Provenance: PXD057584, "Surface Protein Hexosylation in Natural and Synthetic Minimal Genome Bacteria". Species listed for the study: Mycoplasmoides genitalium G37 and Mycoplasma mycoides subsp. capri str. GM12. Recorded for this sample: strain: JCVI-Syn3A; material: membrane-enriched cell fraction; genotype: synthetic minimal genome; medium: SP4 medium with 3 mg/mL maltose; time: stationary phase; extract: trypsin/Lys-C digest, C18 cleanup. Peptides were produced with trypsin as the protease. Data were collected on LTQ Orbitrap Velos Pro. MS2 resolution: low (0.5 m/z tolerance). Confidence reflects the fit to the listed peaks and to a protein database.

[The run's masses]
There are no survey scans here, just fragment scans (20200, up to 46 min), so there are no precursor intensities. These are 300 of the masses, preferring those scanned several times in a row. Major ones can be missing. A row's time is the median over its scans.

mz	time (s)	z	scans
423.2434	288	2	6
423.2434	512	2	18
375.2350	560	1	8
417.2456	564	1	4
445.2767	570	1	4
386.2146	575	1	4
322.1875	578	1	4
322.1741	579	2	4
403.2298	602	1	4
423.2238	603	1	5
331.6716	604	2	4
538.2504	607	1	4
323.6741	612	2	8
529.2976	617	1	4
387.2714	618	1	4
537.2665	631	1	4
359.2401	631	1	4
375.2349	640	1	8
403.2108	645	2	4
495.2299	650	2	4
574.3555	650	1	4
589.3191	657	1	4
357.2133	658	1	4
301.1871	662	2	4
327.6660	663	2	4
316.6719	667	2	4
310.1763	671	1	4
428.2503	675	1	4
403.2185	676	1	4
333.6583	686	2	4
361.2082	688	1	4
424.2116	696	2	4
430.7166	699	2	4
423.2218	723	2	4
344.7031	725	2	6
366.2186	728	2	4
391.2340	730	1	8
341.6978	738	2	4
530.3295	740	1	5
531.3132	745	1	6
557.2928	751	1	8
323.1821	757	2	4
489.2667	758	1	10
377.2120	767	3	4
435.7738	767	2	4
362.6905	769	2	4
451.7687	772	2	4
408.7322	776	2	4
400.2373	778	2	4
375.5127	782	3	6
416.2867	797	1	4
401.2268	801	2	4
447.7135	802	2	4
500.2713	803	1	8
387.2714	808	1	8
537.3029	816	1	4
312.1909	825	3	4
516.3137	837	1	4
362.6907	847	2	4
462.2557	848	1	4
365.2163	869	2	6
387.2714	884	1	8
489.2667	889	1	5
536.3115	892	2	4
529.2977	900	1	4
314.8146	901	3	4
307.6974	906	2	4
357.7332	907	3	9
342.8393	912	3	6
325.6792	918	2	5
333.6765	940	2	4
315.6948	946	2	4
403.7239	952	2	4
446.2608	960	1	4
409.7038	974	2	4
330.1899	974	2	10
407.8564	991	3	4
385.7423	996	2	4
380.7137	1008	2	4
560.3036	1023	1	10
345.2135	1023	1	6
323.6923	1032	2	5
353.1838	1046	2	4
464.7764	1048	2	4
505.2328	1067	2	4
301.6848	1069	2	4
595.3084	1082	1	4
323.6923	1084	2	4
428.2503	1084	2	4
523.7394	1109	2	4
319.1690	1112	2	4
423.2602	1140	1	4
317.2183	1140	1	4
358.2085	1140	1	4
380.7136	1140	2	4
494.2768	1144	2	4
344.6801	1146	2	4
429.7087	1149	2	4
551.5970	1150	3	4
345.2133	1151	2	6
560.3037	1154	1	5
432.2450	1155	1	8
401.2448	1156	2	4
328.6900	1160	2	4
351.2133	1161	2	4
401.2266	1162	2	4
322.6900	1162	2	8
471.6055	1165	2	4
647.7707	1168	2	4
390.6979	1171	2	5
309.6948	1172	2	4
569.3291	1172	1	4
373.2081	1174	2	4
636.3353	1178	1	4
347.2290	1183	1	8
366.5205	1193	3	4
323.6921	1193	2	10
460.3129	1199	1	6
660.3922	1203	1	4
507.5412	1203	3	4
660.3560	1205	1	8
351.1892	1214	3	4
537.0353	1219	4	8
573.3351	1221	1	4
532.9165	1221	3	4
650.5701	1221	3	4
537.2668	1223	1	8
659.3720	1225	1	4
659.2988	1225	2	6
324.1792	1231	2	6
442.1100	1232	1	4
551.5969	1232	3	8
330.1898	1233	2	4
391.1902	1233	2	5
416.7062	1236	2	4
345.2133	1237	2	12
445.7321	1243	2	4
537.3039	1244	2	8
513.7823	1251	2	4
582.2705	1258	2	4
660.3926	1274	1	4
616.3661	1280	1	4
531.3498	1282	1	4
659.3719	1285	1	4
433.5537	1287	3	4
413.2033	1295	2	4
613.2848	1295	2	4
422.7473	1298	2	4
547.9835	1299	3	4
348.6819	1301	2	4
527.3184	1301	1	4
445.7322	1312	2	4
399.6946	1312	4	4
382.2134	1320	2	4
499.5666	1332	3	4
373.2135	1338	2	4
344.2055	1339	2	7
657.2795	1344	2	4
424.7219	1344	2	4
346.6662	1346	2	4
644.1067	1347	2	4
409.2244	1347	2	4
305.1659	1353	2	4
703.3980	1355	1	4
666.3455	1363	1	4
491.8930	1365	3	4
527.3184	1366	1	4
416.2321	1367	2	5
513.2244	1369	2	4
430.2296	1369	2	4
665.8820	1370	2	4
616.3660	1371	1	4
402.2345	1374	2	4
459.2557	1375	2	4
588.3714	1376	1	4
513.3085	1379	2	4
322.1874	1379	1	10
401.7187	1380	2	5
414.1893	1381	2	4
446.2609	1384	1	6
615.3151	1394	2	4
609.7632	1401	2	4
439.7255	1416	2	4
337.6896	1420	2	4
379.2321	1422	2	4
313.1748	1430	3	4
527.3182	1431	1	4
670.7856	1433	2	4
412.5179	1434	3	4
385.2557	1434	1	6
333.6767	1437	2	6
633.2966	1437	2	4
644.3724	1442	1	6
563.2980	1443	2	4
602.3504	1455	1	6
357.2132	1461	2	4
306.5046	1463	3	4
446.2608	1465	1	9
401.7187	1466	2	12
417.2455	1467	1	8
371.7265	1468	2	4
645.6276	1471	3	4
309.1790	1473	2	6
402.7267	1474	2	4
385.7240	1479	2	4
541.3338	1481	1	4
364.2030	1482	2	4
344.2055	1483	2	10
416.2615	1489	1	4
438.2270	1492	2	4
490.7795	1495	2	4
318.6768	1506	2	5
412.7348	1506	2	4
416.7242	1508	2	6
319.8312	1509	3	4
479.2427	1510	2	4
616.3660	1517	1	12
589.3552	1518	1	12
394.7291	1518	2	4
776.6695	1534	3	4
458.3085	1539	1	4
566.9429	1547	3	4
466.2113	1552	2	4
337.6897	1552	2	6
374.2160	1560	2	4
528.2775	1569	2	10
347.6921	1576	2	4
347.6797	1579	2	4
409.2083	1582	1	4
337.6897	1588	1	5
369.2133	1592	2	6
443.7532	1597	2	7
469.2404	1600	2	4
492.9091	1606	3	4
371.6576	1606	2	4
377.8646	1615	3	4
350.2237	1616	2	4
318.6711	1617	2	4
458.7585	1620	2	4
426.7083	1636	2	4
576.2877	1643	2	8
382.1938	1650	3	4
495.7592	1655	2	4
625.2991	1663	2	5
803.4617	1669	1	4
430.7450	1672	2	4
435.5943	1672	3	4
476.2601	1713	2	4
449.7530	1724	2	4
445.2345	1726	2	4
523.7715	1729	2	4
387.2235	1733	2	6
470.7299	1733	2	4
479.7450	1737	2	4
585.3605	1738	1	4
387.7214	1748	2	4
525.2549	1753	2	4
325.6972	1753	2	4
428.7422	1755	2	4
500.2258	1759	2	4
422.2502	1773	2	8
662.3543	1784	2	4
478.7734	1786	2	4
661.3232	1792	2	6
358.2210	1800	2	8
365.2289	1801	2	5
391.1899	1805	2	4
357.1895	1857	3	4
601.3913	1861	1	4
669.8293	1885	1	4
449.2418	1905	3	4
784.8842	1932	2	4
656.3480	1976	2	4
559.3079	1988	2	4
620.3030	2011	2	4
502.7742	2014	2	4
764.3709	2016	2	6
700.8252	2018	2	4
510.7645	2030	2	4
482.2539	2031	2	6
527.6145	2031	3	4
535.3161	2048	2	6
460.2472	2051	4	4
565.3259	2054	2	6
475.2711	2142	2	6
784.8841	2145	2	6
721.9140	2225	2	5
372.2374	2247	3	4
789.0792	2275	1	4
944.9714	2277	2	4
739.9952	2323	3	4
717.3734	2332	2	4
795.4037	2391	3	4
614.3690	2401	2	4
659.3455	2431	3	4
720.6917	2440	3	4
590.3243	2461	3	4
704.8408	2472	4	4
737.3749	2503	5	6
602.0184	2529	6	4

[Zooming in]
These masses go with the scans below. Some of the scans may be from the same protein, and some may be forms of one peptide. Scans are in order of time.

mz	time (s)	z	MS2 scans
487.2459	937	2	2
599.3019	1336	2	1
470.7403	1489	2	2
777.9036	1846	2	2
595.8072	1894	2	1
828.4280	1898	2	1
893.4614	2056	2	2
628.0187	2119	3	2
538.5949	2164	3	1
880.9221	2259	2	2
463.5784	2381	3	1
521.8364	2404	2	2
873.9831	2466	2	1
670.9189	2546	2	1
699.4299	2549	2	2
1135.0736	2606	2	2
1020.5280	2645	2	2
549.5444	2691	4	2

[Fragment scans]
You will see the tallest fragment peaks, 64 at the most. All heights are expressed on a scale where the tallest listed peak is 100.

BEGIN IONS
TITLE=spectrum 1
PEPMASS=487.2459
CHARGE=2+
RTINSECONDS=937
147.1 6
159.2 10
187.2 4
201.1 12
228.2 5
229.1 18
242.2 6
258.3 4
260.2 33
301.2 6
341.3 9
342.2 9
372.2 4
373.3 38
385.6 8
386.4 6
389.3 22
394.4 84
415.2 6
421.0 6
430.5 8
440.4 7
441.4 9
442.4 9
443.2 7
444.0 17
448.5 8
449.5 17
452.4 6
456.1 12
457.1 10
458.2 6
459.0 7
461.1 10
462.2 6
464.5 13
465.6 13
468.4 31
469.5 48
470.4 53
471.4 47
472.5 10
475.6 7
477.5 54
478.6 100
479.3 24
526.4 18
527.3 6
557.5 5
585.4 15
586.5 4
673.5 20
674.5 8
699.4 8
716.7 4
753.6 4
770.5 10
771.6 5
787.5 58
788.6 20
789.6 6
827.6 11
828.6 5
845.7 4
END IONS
Shortlist:
* SVNFHNQK [0.99]
Matched peaks:
159.2,a2
187.2,b2
258.3,y2-NH3
301.2,b3
372.2,y3-NH3
389.3,y3
394.4,y6++
444.0,y7++
448.5,b4
478.6,precursor-H2O++
526.4,y4
527.3,y4 isotope
585.4,b5
586.5,b5 isotope
673.5,y5
674.5,y5 isotope
699.4,b6
787.5,y6
788.6,y6 isotope
827.6,b7
828.6,b7 isotope

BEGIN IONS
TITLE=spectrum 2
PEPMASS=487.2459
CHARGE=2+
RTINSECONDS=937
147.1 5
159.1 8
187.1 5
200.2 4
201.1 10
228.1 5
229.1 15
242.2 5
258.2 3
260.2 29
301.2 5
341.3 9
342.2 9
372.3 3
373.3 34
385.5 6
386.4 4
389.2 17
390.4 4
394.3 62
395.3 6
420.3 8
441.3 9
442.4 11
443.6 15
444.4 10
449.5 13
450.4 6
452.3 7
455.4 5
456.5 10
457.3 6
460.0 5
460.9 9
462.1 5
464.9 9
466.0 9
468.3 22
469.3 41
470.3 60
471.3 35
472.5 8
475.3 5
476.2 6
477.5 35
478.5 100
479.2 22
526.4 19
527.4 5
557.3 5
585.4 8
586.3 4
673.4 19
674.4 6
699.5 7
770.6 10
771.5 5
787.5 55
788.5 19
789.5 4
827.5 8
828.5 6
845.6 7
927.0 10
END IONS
Same precursor as scan 1 and at about the same time. Shared peaks include that scan's b5, b6, b7, y3, y4, y5, y6 and y6++.
Shortlist:
* SVNFHNQK [0.99]
Matched peaks:
147.1,y1
159.1,a2
187.1,b2
258.2,y2-NH3
301.2,b3
372.3,y3-NH3
389.2,y3
390.4,y3 isotope
394.3,y6++
420.3,a4
478.5,precursor-H2O++
526.4,y4
527.4,y4 isotope
557.3,a5
585.4,b5
673.4,y5
674.4,y5 isotope
699.5,b6
787.5,y6
788.5,y6 isotope
827.5,b7

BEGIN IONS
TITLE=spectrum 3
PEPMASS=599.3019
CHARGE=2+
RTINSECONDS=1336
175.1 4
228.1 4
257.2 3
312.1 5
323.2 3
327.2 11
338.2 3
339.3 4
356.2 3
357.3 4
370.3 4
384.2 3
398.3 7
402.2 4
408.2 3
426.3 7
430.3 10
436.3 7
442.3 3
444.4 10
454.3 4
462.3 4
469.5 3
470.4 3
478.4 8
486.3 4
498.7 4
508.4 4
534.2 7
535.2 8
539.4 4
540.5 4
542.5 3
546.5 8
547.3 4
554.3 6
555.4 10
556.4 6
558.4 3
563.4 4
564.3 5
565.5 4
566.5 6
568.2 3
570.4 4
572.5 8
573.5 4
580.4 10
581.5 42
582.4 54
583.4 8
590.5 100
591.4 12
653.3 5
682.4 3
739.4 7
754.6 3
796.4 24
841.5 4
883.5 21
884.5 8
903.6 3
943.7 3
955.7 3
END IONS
Shortlist:
* ELNSTNHNIR [0.99]
Matched peaks:
175.1,y1
327.2,y5++
339.3,b3-H2O
357.3,b3
384.2,y3-H2O
402.2,y3
426.3,b4-H2O
444.4,b4
535.2,y9++
539.4,y4
590.5,precursor-H2O++
653.3,y5
796.4,b7
841.5,y7

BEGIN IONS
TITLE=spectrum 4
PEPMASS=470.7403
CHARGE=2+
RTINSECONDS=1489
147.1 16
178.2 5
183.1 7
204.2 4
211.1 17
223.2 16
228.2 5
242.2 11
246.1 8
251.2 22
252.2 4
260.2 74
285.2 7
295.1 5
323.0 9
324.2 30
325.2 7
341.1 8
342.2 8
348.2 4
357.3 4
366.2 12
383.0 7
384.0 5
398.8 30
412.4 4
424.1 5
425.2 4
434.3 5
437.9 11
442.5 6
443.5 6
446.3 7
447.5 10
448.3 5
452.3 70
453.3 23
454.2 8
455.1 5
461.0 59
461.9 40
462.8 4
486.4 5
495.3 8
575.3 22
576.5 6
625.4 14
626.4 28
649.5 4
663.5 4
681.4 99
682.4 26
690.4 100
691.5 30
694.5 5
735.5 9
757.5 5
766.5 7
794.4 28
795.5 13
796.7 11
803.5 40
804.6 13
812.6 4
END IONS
Shortlist:
* HIDEGELK [0.99]
Matched peaks:
147.1,y1
223.2,a2
242.2,y2-H2O
251.2,b2
260.2,y2
348.2,b3-H2O
366.2,b3
446.3,y4
495.3,b4
575.3,y5
576.5,y5 isotope
681.4,b6
682.4,b6 isotope
690.4,y6
691.5,y6 isotope
794.4,b7
795.5,b7 isotope
803.5,y7
804.6,y7 isotope

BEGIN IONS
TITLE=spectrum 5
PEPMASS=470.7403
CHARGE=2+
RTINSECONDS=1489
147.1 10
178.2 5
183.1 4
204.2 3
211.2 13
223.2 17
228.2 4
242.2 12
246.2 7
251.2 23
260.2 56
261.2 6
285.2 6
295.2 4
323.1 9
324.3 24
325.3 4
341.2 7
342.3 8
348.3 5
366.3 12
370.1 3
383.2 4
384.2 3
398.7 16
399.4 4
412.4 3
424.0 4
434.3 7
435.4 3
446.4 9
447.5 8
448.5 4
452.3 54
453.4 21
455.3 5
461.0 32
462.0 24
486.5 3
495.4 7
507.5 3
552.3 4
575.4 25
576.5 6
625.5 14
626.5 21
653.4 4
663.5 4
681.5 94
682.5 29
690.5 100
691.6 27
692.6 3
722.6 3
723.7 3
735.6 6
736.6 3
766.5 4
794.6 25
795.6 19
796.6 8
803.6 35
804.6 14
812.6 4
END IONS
The same precursor as scan 4 and at about the same time. The peaks in common include scan 4's b6, b7, y1, y2, y4, y5, y6 and y7.
Shortlist:
* HIDEGELK [0.99]
Matched peaks:
147.1,y1
223.2,a2
242.2,y2-H2O
251.2,b2
260.2,y2
348.3,b3-H2O
366.3,b3
446.4,y4
495.4,b4
552.3,b5
575.4,y5
576.5,y5 isotope
663.5,b6-H2O
681.5,b6
682.5,b6 isotope
690.5,y6
691.6,y6 isotope
766.5,a7
794.6,b7
803.6,y7
804.6,y7 isotope

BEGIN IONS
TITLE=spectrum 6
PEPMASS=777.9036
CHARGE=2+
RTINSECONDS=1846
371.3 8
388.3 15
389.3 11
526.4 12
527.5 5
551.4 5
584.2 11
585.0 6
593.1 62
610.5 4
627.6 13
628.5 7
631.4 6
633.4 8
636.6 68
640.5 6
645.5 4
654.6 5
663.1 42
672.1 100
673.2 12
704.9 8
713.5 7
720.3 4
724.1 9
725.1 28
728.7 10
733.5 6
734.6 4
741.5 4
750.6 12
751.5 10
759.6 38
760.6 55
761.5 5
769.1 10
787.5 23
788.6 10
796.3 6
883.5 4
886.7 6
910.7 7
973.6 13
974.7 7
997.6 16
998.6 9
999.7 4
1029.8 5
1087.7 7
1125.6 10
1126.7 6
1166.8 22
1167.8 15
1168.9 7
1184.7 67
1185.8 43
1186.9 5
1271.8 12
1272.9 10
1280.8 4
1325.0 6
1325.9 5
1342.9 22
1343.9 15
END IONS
Relative to scan 1, the neutral mass is about 581.32 Da heavier. Shared peaks include that scan's y4 and y6. Moved by the same mass: scan 1's b4 to 1029.8 (b10 here), b5 to 1166.8 (b11 here), b6 to 1280.8 (b12 here).
Shortlist:
* VIASPNSVNFHNQK [0.99]
Matched peaks:
526.4,y4
527.5,y4 isotope
593.1,y10++
627.6,y11-H2O++
636.6,y11++
663.1,y12-H2O++
672.1,y12++
728.7,y13++
750.6,b8-H2O
769.1,precursor-H2O++
787.5,y6
788.6,y6 isotope
886.7,y7
973.6,y8
974.7,y8 isotope
1029.8,b10
1087.7,y9
1166.8,b11
1167.8,b11 isotope
1184.7,y10
1185.8,y10 isotope
1271.8,y11
1272.9,y11 isotope
1280.8,b12
1342.9,y12
1343.9,y12 isotope

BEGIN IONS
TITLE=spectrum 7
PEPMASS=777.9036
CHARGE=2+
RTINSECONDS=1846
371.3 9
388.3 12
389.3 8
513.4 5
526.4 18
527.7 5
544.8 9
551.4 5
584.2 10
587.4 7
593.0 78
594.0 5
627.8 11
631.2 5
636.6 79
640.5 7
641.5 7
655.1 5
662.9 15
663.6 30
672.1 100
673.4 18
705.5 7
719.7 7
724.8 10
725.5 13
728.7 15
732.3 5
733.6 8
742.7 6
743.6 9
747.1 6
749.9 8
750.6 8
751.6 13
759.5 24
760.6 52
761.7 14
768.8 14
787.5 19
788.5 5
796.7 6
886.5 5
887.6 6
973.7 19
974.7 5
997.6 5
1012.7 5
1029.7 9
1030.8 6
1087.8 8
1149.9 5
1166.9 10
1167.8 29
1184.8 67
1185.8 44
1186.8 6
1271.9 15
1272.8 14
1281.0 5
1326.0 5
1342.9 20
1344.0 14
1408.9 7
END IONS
The same precursor as scan 6 and at about the same time. The peaks in common include scan 6's y9, y10, y10++, y11, y11++, y12, y12++ and y13++.
Shortlist:
* VIASPNSVNFHNQK [0.99]
Matched peaks:
371.3,b4 or y3-H2O
526.4,y4
544.8,y9++
584.2,b11++ or y10-H2O++
593.0,y10++
636.6,y11++
672.1,y12++
673.4,y5
728.7,y13++
750.6,b8-H2O
751.6,b8-NH3
787.5,y6
788.5,y6 isotope
886.5,y7
973.7,y8
974.7,y8 isotope
1012.7,b10-NH3
1029.7,b10
1030.8,b10 isotope
1087.8,y9
1166.9,b11
1167.8,y10-NH3
1184.8,y10
1185.8,y10 isotope
1271.9,y11
1272.8,y11 isotope
1281.0,b12
1342.9,y12
1344.0,y12 isotope
1408.9,b13

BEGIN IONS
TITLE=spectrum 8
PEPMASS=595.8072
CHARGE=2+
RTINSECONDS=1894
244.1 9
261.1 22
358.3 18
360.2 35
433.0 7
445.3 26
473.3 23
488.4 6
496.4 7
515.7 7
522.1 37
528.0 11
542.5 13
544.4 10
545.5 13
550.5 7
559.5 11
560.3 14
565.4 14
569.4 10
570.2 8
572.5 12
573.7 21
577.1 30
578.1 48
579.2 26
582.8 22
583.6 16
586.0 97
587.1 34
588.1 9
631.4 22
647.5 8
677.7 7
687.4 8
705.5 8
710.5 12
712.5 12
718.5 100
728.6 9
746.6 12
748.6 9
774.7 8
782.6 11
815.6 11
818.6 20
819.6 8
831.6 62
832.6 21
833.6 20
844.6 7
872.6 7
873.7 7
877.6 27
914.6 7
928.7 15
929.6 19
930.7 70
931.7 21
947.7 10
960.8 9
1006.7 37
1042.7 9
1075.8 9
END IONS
Shortlist:
* MEVISSVSNPK [0.99]
Matched peaks:
244.1,y2 or b2-NH3
261.1,b2
358.3,y3
360.2,b3
445.3,y4
473.3,b4
544.4,y5
560.3,b5
631.4,y6
647.5,b6
718.5,y7
746.6,b7
815.6,b8-H2O
831.6,y8
832.6,y8 isotope
929.6,b9-H2O
930.7,y9
931.7,y9 isotope
947.7,b9
1042.7,y10-NH3

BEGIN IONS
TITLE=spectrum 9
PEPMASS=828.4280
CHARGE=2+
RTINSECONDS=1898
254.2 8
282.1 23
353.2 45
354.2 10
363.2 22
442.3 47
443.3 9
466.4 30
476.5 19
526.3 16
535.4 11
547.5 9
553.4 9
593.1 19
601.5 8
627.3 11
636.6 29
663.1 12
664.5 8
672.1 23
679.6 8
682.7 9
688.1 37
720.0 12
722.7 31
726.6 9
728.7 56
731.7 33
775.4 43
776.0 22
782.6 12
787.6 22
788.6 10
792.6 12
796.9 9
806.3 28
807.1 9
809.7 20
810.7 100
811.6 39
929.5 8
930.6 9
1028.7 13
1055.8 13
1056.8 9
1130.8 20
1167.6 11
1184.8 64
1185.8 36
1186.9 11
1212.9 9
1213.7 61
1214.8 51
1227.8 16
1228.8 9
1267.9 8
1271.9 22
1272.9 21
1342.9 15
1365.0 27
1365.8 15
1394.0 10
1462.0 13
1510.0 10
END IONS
Against scan 6, the neutral mass is about 101.05 Da heavier. The peaks in common include that scan's y6, y10, y10++, y11, y11++, y12, y12++ and y13++. Shifted by that mass: that scan's b10 to 1130.8 (b11 here), b11 to 1267.9 (b12 here).
Shortlist:
* TVIASPNSVNFHNQK [0.99]
Matched peaks:
526.3,y4
593.1,y10++
636.6,y11++
672.1,y12++
728.7,y13++
787.6,y6
788.6,y6 isotope
1130.8,b11
1167.6,y10-NH3
1184.8,y10
1185.8,y10 isotope
1267.9,b12
1271.9,y11
1272.9,y11 isotope
1342.9,y12
1365.0,b13-NH3
1365.8,b13-NH3 isotope
1510.0,b14

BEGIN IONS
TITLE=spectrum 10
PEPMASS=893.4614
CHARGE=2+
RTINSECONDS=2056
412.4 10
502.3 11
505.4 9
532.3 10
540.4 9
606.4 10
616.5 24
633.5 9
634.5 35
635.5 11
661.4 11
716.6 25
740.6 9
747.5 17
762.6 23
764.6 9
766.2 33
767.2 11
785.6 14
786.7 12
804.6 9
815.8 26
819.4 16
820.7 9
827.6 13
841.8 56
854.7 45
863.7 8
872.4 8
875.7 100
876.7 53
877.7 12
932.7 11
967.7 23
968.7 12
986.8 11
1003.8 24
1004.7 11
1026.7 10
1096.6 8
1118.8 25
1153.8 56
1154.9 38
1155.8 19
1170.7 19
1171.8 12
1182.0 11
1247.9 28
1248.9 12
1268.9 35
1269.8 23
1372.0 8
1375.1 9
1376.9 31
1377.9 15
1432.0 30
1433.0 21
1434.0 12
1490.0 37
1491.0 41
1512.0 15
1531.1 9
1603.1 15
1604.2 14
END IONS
Shortlist:
* GVVVYDGEINSLQHQK [0.99]
Matched peaks:
412.4,y3
540.4,y4
633.5,b6
716.6,y12++
740.6,y6
766.2,y13++
815.8,y14++
854.7,y7
932.7,b9
967.7,y8
968.7,y8 isotope
1153.8,y10
1154.9,y10 isotope
1268.9,y11
1269.8,y11 isotope
1432.0,y12
1433.0,y12 isotope
1512.0,b14

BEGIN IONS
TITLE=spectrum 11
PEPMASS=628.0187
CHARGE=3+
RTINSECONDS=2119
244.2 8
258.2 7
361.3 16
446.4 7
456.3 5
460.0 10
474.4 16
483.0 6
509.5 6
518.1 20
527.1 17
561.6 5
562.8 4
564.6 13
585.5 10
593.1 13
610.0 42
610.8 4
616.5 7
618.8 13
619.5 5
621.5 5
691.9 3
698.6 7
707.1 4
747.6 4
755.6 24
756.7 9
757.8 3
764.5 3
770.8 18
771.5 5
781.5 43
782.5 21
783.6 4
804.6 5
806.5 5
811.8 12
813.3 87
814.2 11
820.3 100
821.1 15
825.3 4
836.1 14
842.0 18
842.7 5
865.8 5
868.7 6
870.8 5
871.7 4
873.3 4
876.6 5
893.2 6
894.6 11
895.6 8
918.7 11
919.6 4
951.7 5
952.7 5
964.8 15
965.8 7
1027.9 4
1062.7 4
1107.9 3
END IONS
Shortlist:
* (+57.02)-AEPSKPVVVYGLNQVPK [0.70]
Matched peaks:
244.2,y2
258.2,b2
460.0,y8++
483.0,b9++
509.5,y9++
564.6,b10++
585.5,y5
593.1,b11++
698.6,y6
755.6,y7
756.7,y7 isotope
764.5,y14++
770.8,b14++
813.3,y15++
820.3,b15++
865.8,b8
918.7,y8
919.6,y8 isotope
964.8,b9
965.8,b9 isotope

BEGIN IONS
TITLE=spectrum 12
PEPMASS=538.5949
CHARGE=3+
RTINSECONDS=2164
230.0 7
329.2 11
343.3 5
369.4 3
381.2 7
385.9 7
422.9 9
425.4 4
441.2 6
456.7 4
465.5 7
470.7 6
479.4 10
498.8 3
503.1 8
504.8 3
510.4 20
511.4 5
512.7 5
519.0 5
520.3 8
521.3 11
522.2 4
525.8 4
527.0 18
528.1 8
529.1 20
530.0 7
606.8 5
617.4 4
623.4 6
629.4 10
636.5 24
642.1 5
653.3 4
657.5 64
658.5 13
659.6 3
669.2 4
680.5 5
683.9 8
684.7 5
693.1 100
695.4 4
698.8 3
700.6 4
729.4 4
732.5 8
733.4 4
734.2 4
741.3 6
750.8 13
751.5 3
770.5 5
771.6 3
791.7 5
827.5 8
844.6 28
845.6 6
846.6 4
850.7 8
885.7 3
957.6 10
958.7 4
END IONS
Shortlist:
* NDIKEEDIFEAYK [0.99]
Matched peaks:
329.2,y5++
343.3,b3
381.2,y3
385.9,y6++
422.9,b7++
479.4,b8++
510.4,y4
511.4,y4 isotope
617.4,b10++
636.5,y10++
657.5,y5
658.5,y5 isotope
693.1,y11++
729.4,b6
750.8,y12++
770.5,y6
844.6,b7
845.6,b7 isotope
885.7,y7
957.6,b8
958.7,b8 isotope

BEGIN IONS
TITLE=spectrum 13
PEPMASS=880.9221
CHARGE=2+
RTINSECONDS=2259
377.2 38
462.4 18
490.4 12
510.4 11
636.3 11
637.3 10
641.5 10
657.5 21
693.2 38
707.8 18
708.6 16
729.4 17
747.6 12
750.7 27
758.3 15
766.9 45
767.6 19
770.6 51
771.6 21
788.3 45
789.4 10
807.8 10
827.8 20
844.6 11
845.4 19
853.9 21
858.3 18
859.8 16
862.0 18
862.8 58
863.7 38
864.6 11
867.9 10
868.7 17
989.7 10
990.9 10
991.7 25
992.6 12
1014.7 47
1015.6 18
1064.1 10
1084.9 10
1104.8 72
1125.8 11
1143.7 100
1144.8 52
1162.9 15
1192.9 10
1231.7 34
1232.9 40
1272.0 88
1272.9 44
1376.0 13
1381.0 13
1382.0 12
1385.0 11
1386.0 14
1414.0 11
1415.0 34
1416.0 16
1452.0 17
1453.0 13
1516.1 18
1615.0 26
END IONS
Compared with scan 12, this peptide measures about 147.07 Da heavier. Recurring here: that scan's y4, y5, y6, y11++ and y12++. Shifted by that mass: scan 12's b3 to 490.4 (b4 here), b7 to 991.7 (b8 here), b8 to 1104.8 (b9 here).
Shortlist:
* FNDIKEEDIFEAYK [0.99]
Matched peaks:
377.2,b3
462.4,a4
490.4,b4
510.4,y4
657.5,y5
693.2,y11++
729.4,b6-H2O
747.6,b6
750.7,y12++
770.6,y6
771.6,y6 isotope
807.8,y13++
868.7,y7-NH3
991.7,b8
992.6,b8 isotope
1014.7,y8
1015.6,y8 isotope
1104.8,b9
1125.8,y9-H2O
1143.7,y9
1144.8,y9 isotope
1272.0,y10
1272.9,y10 isotope
1385.0,y11
1452.0,b12
1453.0,b12 isotope
1615.0,b13

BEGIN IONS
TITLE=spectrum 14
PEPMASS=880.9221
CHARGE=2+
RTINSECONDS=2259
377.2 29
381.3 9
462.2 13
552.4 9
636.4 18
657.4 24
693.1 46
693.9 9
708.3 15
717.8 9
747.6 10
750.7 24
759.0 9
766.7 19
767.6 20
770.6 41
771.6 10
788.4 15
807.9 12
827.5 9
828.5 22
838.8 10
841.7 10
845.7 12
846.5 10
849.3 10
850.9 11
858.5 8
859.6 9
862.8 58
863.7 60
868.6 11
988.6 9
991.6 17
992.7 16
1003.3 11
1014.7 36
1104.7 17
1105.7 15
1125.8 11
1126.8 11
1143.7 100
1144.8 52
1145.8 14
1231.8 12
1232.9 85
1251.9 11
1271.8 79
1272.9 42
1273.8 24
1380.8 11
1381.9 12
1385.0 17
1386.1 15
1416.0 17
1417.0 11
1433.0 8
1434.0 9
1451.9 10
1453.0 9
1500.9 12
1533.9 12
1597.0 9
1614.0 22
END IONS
Same precursor as scan 13 and at about the same time. Recurring here: scan 13's y5, y6, y8, y9, y10, y11, y11++ and y12++.
Shortlist:
* FNDIKEEDIFEAYK [0.99]
Matched peaks:
381.3,y3
657.4,y5
693.1,y11++
747.6,b6
750.7,y12++
770.6,y6
771.6,y6 isotope
858.5,b7-H2O
859.6,b7-NH3
991.6,b8
1014.7,y8
1104.7,b9
1105.7,b9 isotope
1143.7,y9
1144.8,y9 isotope
1251.9,b10
1271.8,y10
1272.9,y10 isotope
1380.8,b11
1385.0,y11
1386.1,y11 isotope
1451.9,b12
1453.0,b12 isotope
1597.0,b13-H2O or y13-NH3
1614.0,y13

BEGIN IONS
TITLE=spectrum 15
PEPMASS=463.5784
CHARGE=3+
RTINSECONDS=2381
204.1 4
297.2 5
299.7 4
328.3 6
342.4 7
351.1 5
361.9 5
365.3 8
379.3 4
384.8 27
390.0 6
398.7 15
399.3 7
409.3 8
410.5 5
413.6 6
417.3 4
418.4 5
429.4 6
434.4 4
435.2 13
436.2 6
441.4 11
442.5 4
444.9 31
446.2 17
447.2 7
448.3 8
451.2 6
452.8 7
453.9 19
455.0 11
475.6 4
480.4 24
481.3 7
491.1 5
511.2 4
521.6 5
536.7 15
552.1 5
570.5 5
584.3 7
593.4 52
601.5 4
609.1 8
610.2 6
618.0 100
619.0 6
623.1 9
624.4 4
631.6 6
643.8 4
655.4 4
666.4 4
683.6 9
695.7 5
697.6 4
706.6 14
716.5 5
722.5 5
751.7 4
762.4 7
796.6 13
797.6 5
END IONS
Shortlist:
* GPYDHILIAFDK [0.99]
Matched peaks:
398.7,b7++
409.3,y3
444.9,y11+++
480.4,y4
481.3,y4 isotope
536.7,y9++
570.5,b5
593.4,y5
618.0,y10++
683.6,b6
706.6,y6
796.6,b7
797.6,b7 isotope

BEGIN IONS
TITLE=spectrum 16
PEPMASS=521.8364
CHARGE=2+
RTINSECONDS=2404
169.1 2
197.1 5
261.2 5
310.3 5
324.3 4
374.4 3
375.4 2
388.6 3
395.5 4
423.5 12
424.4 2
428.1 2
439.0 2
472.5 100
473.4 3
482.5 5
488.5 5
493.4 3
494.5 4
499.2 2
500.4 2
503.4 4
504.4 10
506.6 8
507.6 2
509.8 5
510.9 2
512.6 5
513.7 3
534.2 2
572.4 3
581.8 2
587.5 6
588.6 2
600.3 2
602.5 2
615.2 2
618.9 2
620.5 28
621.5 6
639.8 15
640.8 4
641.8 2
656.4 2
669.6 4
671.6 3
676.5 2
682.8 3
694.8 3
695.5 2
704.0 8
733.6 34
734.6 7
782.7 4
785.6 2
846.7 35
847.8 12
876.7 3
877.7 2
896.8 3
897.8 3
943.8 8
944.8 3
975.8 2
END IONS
Shortlist:
* VPIIVFINK [0.99]
Matched peaks:
310.3,b3
374.4,y3
423.5,b4
424.4,b4 isotope
472.5,y8++
494.5,a5
503.4,y4-H2O
504.4,y4-NH3
620.5,y5
621.5,y5 isotope
669.6,b6
733.6,y6
734.6,y6 isotope
782.7,b7
846.7,y7
847.8,y7 isotope
896.8,b8
943.8,y8
944.8,y8 isotope

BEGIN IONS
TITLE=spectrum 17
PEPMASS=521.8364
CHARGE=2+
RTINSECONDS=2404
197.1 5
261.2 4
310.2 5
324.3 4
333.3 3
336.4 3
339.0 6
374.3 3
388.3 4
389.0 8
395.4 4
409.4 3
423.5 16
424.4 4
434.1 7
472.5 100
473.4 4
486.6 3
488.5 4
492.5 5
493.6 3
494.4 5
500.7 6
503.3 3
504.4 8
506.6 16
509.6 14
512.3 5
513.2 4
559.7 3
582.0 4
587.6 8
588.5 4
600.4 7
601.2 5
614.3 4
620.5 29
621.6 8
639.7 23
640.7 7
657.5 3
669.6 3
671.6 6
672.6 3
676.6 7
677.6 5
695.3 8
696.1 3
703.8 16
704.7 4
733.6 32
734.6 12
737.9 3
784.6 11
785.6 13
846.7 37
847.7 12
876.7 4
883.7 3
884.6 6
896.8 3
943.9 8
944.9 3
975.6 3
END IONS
Same precursor as scan 16 and at about the same time. Recurring here: scan 16's b4, b6, b8, y3, y5, y6, y7 and y8++.
Shortlist:
* VPIIVFINK [0.99]
Matched peaks:
374.3,y3
395.4,a4
423.5,b4
424.4,b4 isotope
472.5,y8++
504.4,y4-NH3 or b5-H2O
620.5,y5
621.6,y5 isotope
669.6,b6
733.6,y6
734.6,y6 isotope
846.7,y7
847.7,y7 isotope
896.8,b8

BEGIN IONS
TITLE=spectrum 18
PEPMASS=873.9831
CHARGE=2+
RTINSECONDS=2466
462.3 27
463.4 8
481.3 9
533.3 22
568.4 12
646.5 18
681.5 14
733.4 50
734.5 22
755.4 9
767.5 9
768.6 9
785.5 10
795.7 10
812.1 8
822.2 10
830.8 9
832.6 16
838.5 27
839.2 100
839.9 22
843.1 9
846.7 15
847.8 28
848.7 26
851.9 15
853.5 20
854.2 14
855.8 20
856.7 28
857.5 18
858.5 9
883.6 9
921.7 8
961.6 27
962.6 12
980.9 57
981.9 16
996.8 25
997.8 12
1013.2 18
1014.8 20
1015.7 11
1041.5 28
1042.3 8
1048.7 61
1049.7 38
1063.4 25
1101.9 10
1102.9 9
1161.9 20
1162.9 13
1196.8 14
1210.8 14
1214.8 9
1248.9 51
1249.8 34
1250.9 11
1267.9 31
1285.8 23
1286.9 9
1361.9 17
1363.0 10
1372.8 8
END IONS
Shortlist:
* ASVGAISLSDISLASTVR [0.99]
Matched peaks:
462.3,y4
463.4,y4 isotope
481.3,b6-H2O or y9++
533.3,y5
568.4,b7-H2O
646.5,y6
681.5,b8-H2O or y13++
733.4,y7
734.5,y7 isotope
846.7,y8
883.6,b10-H2O
961.6,y9
962.6,y9 isotope
1014.8,b11
1015.7,b11 isotope
1048.7,y10
1049.7,y10 isotope
1161.9,y11
1162.9,y11 isotope
1214.8,b13
1248.9,y12
1249.8,y12 isotope
1267.9,b14-H2O
1285.8,b14
1286.9,b14 isotope
1361.9,y13
1363.0,y13 isotope
1372.8,b15

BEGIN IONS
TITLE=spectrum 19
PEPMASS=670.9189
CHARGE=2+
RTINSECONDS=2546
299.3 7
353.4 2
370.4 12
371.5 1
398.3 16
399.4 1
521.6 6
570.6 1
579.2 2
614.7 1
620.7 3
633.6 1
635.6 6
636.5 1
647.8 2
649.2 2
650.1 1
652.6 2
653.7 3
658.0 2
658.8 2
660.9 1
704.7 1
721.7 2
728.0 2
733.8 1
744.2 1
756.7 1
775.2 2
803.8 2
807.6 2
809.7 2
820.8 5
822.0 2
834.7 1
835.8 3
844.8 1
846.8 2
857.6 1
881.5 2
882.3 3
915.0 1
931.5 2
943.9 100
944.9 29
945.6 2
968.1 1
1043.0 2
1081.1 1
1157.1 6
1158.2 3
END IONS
Shortlist:
* LANVPIIVFINK [0.99]
Matched peaks:
299.3,b3
370.4,a4
398.3,b4
399.4,b4 isotope
521.6,y4
579.2,y10++
620.7,y5
820.8,b8
943.9,y8
944.9,y8 isotope
1043.0,y9
1157.1,y10
1158.2,y10 isotope

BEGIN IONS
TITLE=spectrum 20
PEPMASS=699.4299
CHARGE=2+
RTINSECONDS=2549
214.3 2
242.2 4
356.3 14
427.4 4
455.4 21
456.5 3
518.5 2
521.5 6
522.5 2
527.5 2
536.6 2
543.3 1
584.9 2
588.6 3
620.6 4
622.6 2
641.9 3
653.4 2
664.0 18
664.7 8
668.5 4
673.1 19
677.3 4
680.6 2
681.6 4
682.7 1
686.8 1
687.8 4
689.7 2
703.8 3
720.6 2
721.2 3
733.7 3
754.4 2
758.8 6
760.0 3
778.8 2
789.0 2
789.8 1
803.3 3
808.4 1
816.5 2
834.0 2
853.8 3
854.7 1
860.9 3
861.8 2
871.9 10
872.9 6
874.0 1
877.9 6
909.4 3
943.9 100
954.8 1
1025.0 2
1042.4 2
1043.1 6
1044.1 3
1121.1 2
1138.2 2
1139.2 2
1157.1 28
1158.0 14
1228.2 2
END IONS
Against scan 19, this peptide measures about 57.02 Da heavier. Shared peaks include that scan's y4, y5, y8 and y10. Moved by the same mass: that scan's b3 to 356.3, b4 to 455.4, b8 to 877.9.
Shortlist:
* (+57.02)-LANVPIIVFINK [0.90]
Matched peaks:
214.3,a2
242.2,b2
356.3,b3
427.4,a4
455.4,b4
456.5,b4 isotope
521.5,y4
522.5,y4 isotope
620.6,y5
733.7,y6
778.8,b7
860.9,b8-NH3
861.8,b8-NH3 isotope
877.9,b8
943.9,y8
1157.1,y10
1158.0,y10 isotope

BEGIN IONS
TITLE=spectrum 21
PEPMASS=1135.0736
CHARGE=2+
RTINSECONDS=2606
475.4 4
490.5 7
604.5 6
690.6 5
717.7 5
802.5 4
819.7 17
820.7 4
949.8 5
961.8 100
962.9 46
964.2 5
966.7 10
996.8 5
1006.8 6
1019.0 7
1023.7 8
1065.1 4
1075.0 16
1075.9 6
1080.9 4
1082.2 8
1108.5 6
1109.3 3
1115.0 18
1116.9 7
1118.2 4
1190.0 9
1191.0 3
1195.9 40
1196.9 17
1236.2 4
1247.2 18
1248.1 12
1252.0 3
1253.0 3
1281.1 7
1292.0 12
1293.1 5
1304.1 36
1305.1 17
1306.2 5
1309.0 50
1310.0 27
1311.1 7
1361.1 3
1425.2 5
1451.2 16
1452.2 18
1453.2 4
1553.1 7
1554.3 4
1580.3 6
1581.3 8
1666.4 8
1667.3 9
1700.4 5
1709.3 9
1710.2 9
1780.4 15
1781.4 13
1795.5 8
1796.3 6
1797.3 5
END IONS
Shortlist:
* (+57.02)-YGLVAEEFGGDIPFIEGSAIK [0.70]
Matched peaks:
490.5,b4
604.5,y6
690.6,b6
717.7,y7
819.7,b7
820.7,b7 isotope
961.8,y9
962.9,y9 isotope
966.7,b8
996.8,y19++
1023.7,b9
1075.0,y10
1075.9,y10 isotope
1080.9,b10
1190.0,y11
1191.0,y11 isotope
1195.9,b11
1196.9,b11 isotope
1304.1,y13
1305.1,y13 isotope
1309.0,b12
1310.0,b12 isotope
1451.2,y14
1452.2,y14 isotope
1553.1,b14
1554.3,b14 isotope
1709.3,y16
1710.2,y16 isotope
1780.4,y17
1781.4,y17 isotope

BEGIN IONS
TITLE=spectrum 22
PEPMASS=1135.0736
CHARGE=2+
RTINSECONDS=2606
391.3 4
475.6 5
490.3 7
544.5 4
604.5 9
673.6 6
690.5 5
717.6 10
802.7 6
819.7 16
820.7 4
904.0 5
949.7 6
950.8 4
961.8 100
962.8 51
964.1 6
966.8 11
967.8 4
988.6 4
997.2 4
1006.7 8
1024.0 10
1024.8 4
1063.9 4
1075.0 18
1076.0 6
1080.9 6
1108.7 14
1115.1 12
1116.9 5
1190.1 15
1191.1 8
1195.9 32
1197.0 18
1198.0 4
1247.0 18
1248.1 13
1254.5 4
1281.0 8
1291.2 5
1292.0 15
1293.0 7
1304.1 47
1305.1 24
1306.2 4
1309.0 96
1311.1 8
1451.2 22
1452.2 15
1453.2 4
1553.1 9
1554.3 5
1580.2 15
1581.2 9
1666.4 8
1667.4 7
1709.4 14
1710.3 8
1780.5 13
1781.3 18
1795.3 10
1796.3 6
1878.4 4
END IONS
Shortlist:
* (+57.02)-YGLVAEEFGGDIPFIEGSAIK [0.70]
Matched peaks:
475.6,y5
604.5,y6
802.7,b7-NH3
819.7,b7
820.7,b7 isotope
949.7,b8-NH3
950.8,b8-NH3 isotope
961.8,y9
962.8,y9 isotope
966.8,b8
967.8,b8 isotope
1024.0,b9
1024.8,b9 isotope
1075.0,y10
1076.0,y10 isotope
1080.9,b10
1190.1,y11
1191.1,y11 isotope
1195.9,b11
1197.0,b11 isotope
1247.0,y12
1248.1,y12 isotope
1281.0,a12
1292.0,b12-NH3
1293.0,b12-NH3 isotope
1304.1,y13
1305.1,y13 isotope
1309.0,b12
1451.2,y14
1452.2,y14 isotope
1553.1,b14
1554.3,b14 isotope
1580.2,y15
1581.2,y15 isotope
1795.3,b16
1796.3,b16 isotope

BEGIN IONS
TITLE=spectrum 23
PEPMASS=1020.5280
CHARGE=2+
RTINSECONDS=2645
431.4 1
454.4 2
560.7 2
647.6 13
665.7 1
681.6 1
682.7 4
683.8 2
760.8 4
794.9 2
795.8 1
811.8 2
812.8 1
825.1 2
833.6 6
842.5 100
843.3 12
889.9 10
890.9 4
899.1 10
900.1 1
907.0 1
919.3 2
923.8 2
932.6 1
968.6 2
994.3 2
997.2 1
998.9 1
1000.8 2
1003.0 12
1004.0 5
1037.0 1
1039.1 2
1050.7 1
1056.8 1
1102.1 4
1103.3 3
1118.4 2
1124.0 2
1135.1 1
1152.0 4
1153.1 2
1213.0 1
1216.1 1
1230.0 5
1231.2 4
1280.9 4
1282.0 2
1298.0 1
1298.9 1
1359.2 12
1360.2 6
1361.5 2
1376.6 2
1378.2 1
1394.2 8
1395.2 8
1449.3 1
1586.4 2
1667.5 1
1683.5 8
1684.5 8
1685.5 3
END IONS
Shortlist:
* DEIPNIEQVIEISENVAK [0.90]
Matched peaks:
560.7,y5
647.6,y6
682.7,b6
683.8,b6 isotope
760.8,y7
889.9,y8
890.9,y8 isotope
1003.0,y9
1004.0,y9 isotope
1152.0,b10
1153.1,b10 isotope
1230.0,y11
1231.2,y11 isotope
1280.9,b11
1282.0,b11 isotope
1359.2,y12
1360.2,y12 isotope
1394.2,b12
1395.2,b12 isotope

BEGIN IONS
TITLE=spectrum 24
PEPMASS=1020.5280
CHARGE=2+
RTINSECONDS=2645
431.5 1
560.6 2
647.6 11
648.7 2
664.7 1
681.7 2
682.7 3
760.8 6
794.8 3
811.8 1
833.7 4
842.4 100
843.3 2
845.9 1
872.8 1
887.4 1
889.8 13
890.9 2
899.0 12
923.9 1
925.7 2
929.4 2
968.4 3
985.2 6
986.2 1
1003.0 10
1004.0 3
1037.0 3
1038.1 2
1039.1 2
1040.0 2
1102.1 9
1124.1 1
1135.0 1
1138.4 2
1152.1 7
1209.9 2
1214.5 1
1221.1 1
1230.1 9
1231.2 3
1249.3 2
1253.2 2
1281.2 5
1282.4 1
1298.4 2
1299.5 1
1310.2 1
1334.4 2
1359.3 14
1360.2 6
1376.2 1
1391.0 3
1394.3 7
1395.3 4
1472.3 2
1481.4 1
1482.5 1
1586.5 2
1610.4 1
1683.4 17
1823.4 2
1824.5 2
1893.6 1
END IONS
Same precursor as scan 23 and at about the same time. The peaks in common include scan 23's b6, b10, y6, y7, y8, y9 and y11.
Shortlist:
* DEIPNIEQVIEISENVAK [0.99]
Matched peaks:
647.6,y6
648.7,y6 isotope
682.7,b6
760.8,y7
794.8,b7-NH3
842.4,y15++
889.8,y8
890.9,y8 isotope
1003.0,y9
1004.0,y9 isotope
1102.1,y10
1152.1,b10
1230.1,y11
1231.2,y11 isotope

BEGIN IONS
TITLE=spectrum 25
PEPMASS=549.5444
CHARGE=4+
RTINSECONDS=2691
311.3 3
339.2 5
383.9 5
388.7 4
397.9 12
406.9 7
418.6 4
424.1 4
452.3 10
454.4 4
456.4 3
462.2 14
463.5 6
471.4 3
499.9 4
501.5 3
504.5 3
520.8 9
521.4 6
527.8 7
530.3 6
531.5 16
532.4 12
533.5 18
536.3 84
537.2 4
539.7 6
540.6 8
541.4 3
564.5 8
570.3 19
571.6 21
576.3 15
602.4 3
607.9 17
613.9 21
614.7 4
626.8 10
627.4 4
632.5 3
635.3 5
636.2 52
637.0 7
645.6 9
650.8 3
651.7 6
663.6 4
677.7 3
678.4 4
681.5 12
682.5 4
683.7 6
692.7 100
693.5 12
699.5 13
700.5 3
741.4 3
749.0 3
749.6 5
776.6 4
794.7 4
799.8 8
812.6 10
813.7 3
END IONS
Shortlist:
* ENILQTLLETVDDEKH(+57.02)LK [0.65]
* ENILQTLLETVDDE(+57.02)KHLK [0.05]
* ENILQTLLETVD(+57.02)DEKHLK [0.05]
* ENILQTLLETVDD(+57.02)EKHLK [0.05]
These differ only in where the modification sits.
Matched peaks for the first candidate:
452.3,b4-H2O
520.8,y8++
533.5,y13+++
571.6,y9++
576.3,y14+++
613.9,y15+++
636.2,y10++
692.7,y11++
699.5,b6
700.5,b6 isotope
812.6,b7
813.7,b7 isotope

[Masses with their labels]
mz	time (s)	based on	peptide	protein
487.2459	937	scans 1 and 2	SVNFHNQK	RNA 2'-O ribose methyltransferase substrate binding family protein (A0AAE2EHF7)
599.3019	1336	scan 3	ELNSTNHNIR	polA
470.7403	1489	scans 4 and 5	HIDEGELK	infB
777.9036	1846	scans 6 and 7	VIASPNSVNFHNQK	RNA 2'-O ribose methyltransferase substrate binding family protein (A0AAE2EHF7)
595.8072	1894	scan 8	MEVISSVSNPK	RNA 2'-O ribose methyltransferase substrate binding family protein (A0AAE2EHF7)
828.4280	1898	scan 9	TVIASPNSVNFHNQK	RNA 2'-O ribose methyltransferase substrate binding family protein (A0AAE2EHF7)
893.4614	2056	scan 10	GVVVYDGEINSLQHQK	infB
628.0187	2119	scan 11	(+57.02)-AEPSKPVVVYGLNQVPK (uncertain)	infB, if the peptide is right
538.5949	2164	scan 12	NDIKEEDIFEAYK	infB
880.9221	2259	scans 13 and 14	FNDIKEEDIFEAYK	infB
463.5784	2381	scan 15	GPYDHILIAFDK	polA
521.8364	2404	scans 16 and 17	VPIIVFINK	infB
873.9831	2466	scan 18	ASVGAISLSDISLASTVR	infB
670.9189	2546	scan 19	LANVPIIVFINK	infB
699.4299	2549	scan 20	(+57.02)-LANVPIIVFINK	infB
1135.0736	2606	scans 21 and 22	(+57.02)-YGLVAEEFGGDIPFIEGSAIK (uncertain)	infB, if the peptide is right
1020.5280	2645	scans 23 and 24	DEIPNIEQVIEISENVAK	RNA 2'-O ribose methyltransferase substrate binding family protein (A0AAE2EHF7)
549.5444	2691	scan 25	ENILQTLLETVDDEKH(+57.02)LK (uncertain)	infB, if the peptide is right

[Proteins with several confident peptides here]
- Scans 1, 2, 6, 7, 8, 9, 23 and 24: 5 peptides of RNA 2'-O ribose methyltransferase substrate binding family protein (TS59_0556, A0AAE2EHF7, Mycoplasma mycoides). These scans cover residues 1-11, 62-79 and 134-148 of its 255 residues.
- Scans 3 and 15: 2 peptides of DNA polymerase I (polA, A0AAE2JTK8, Mycoplasma mycoides). These scans cover residues 56-67 and 799-808 of its 911 residues.
- Scans 4, 5, 10, 12, 13, 14, 16, 17, 18, 19 and 20: 7 peptides of Translation initiation factor IF-2 (infB, Q6MTQ0, Mycoplasma mycoides). These scans cover residues 219-230, 411-418, 454-471, 568-583 and 602-615 of its 620 residues. Scans 11, 21, 22 and 25 may belong here too.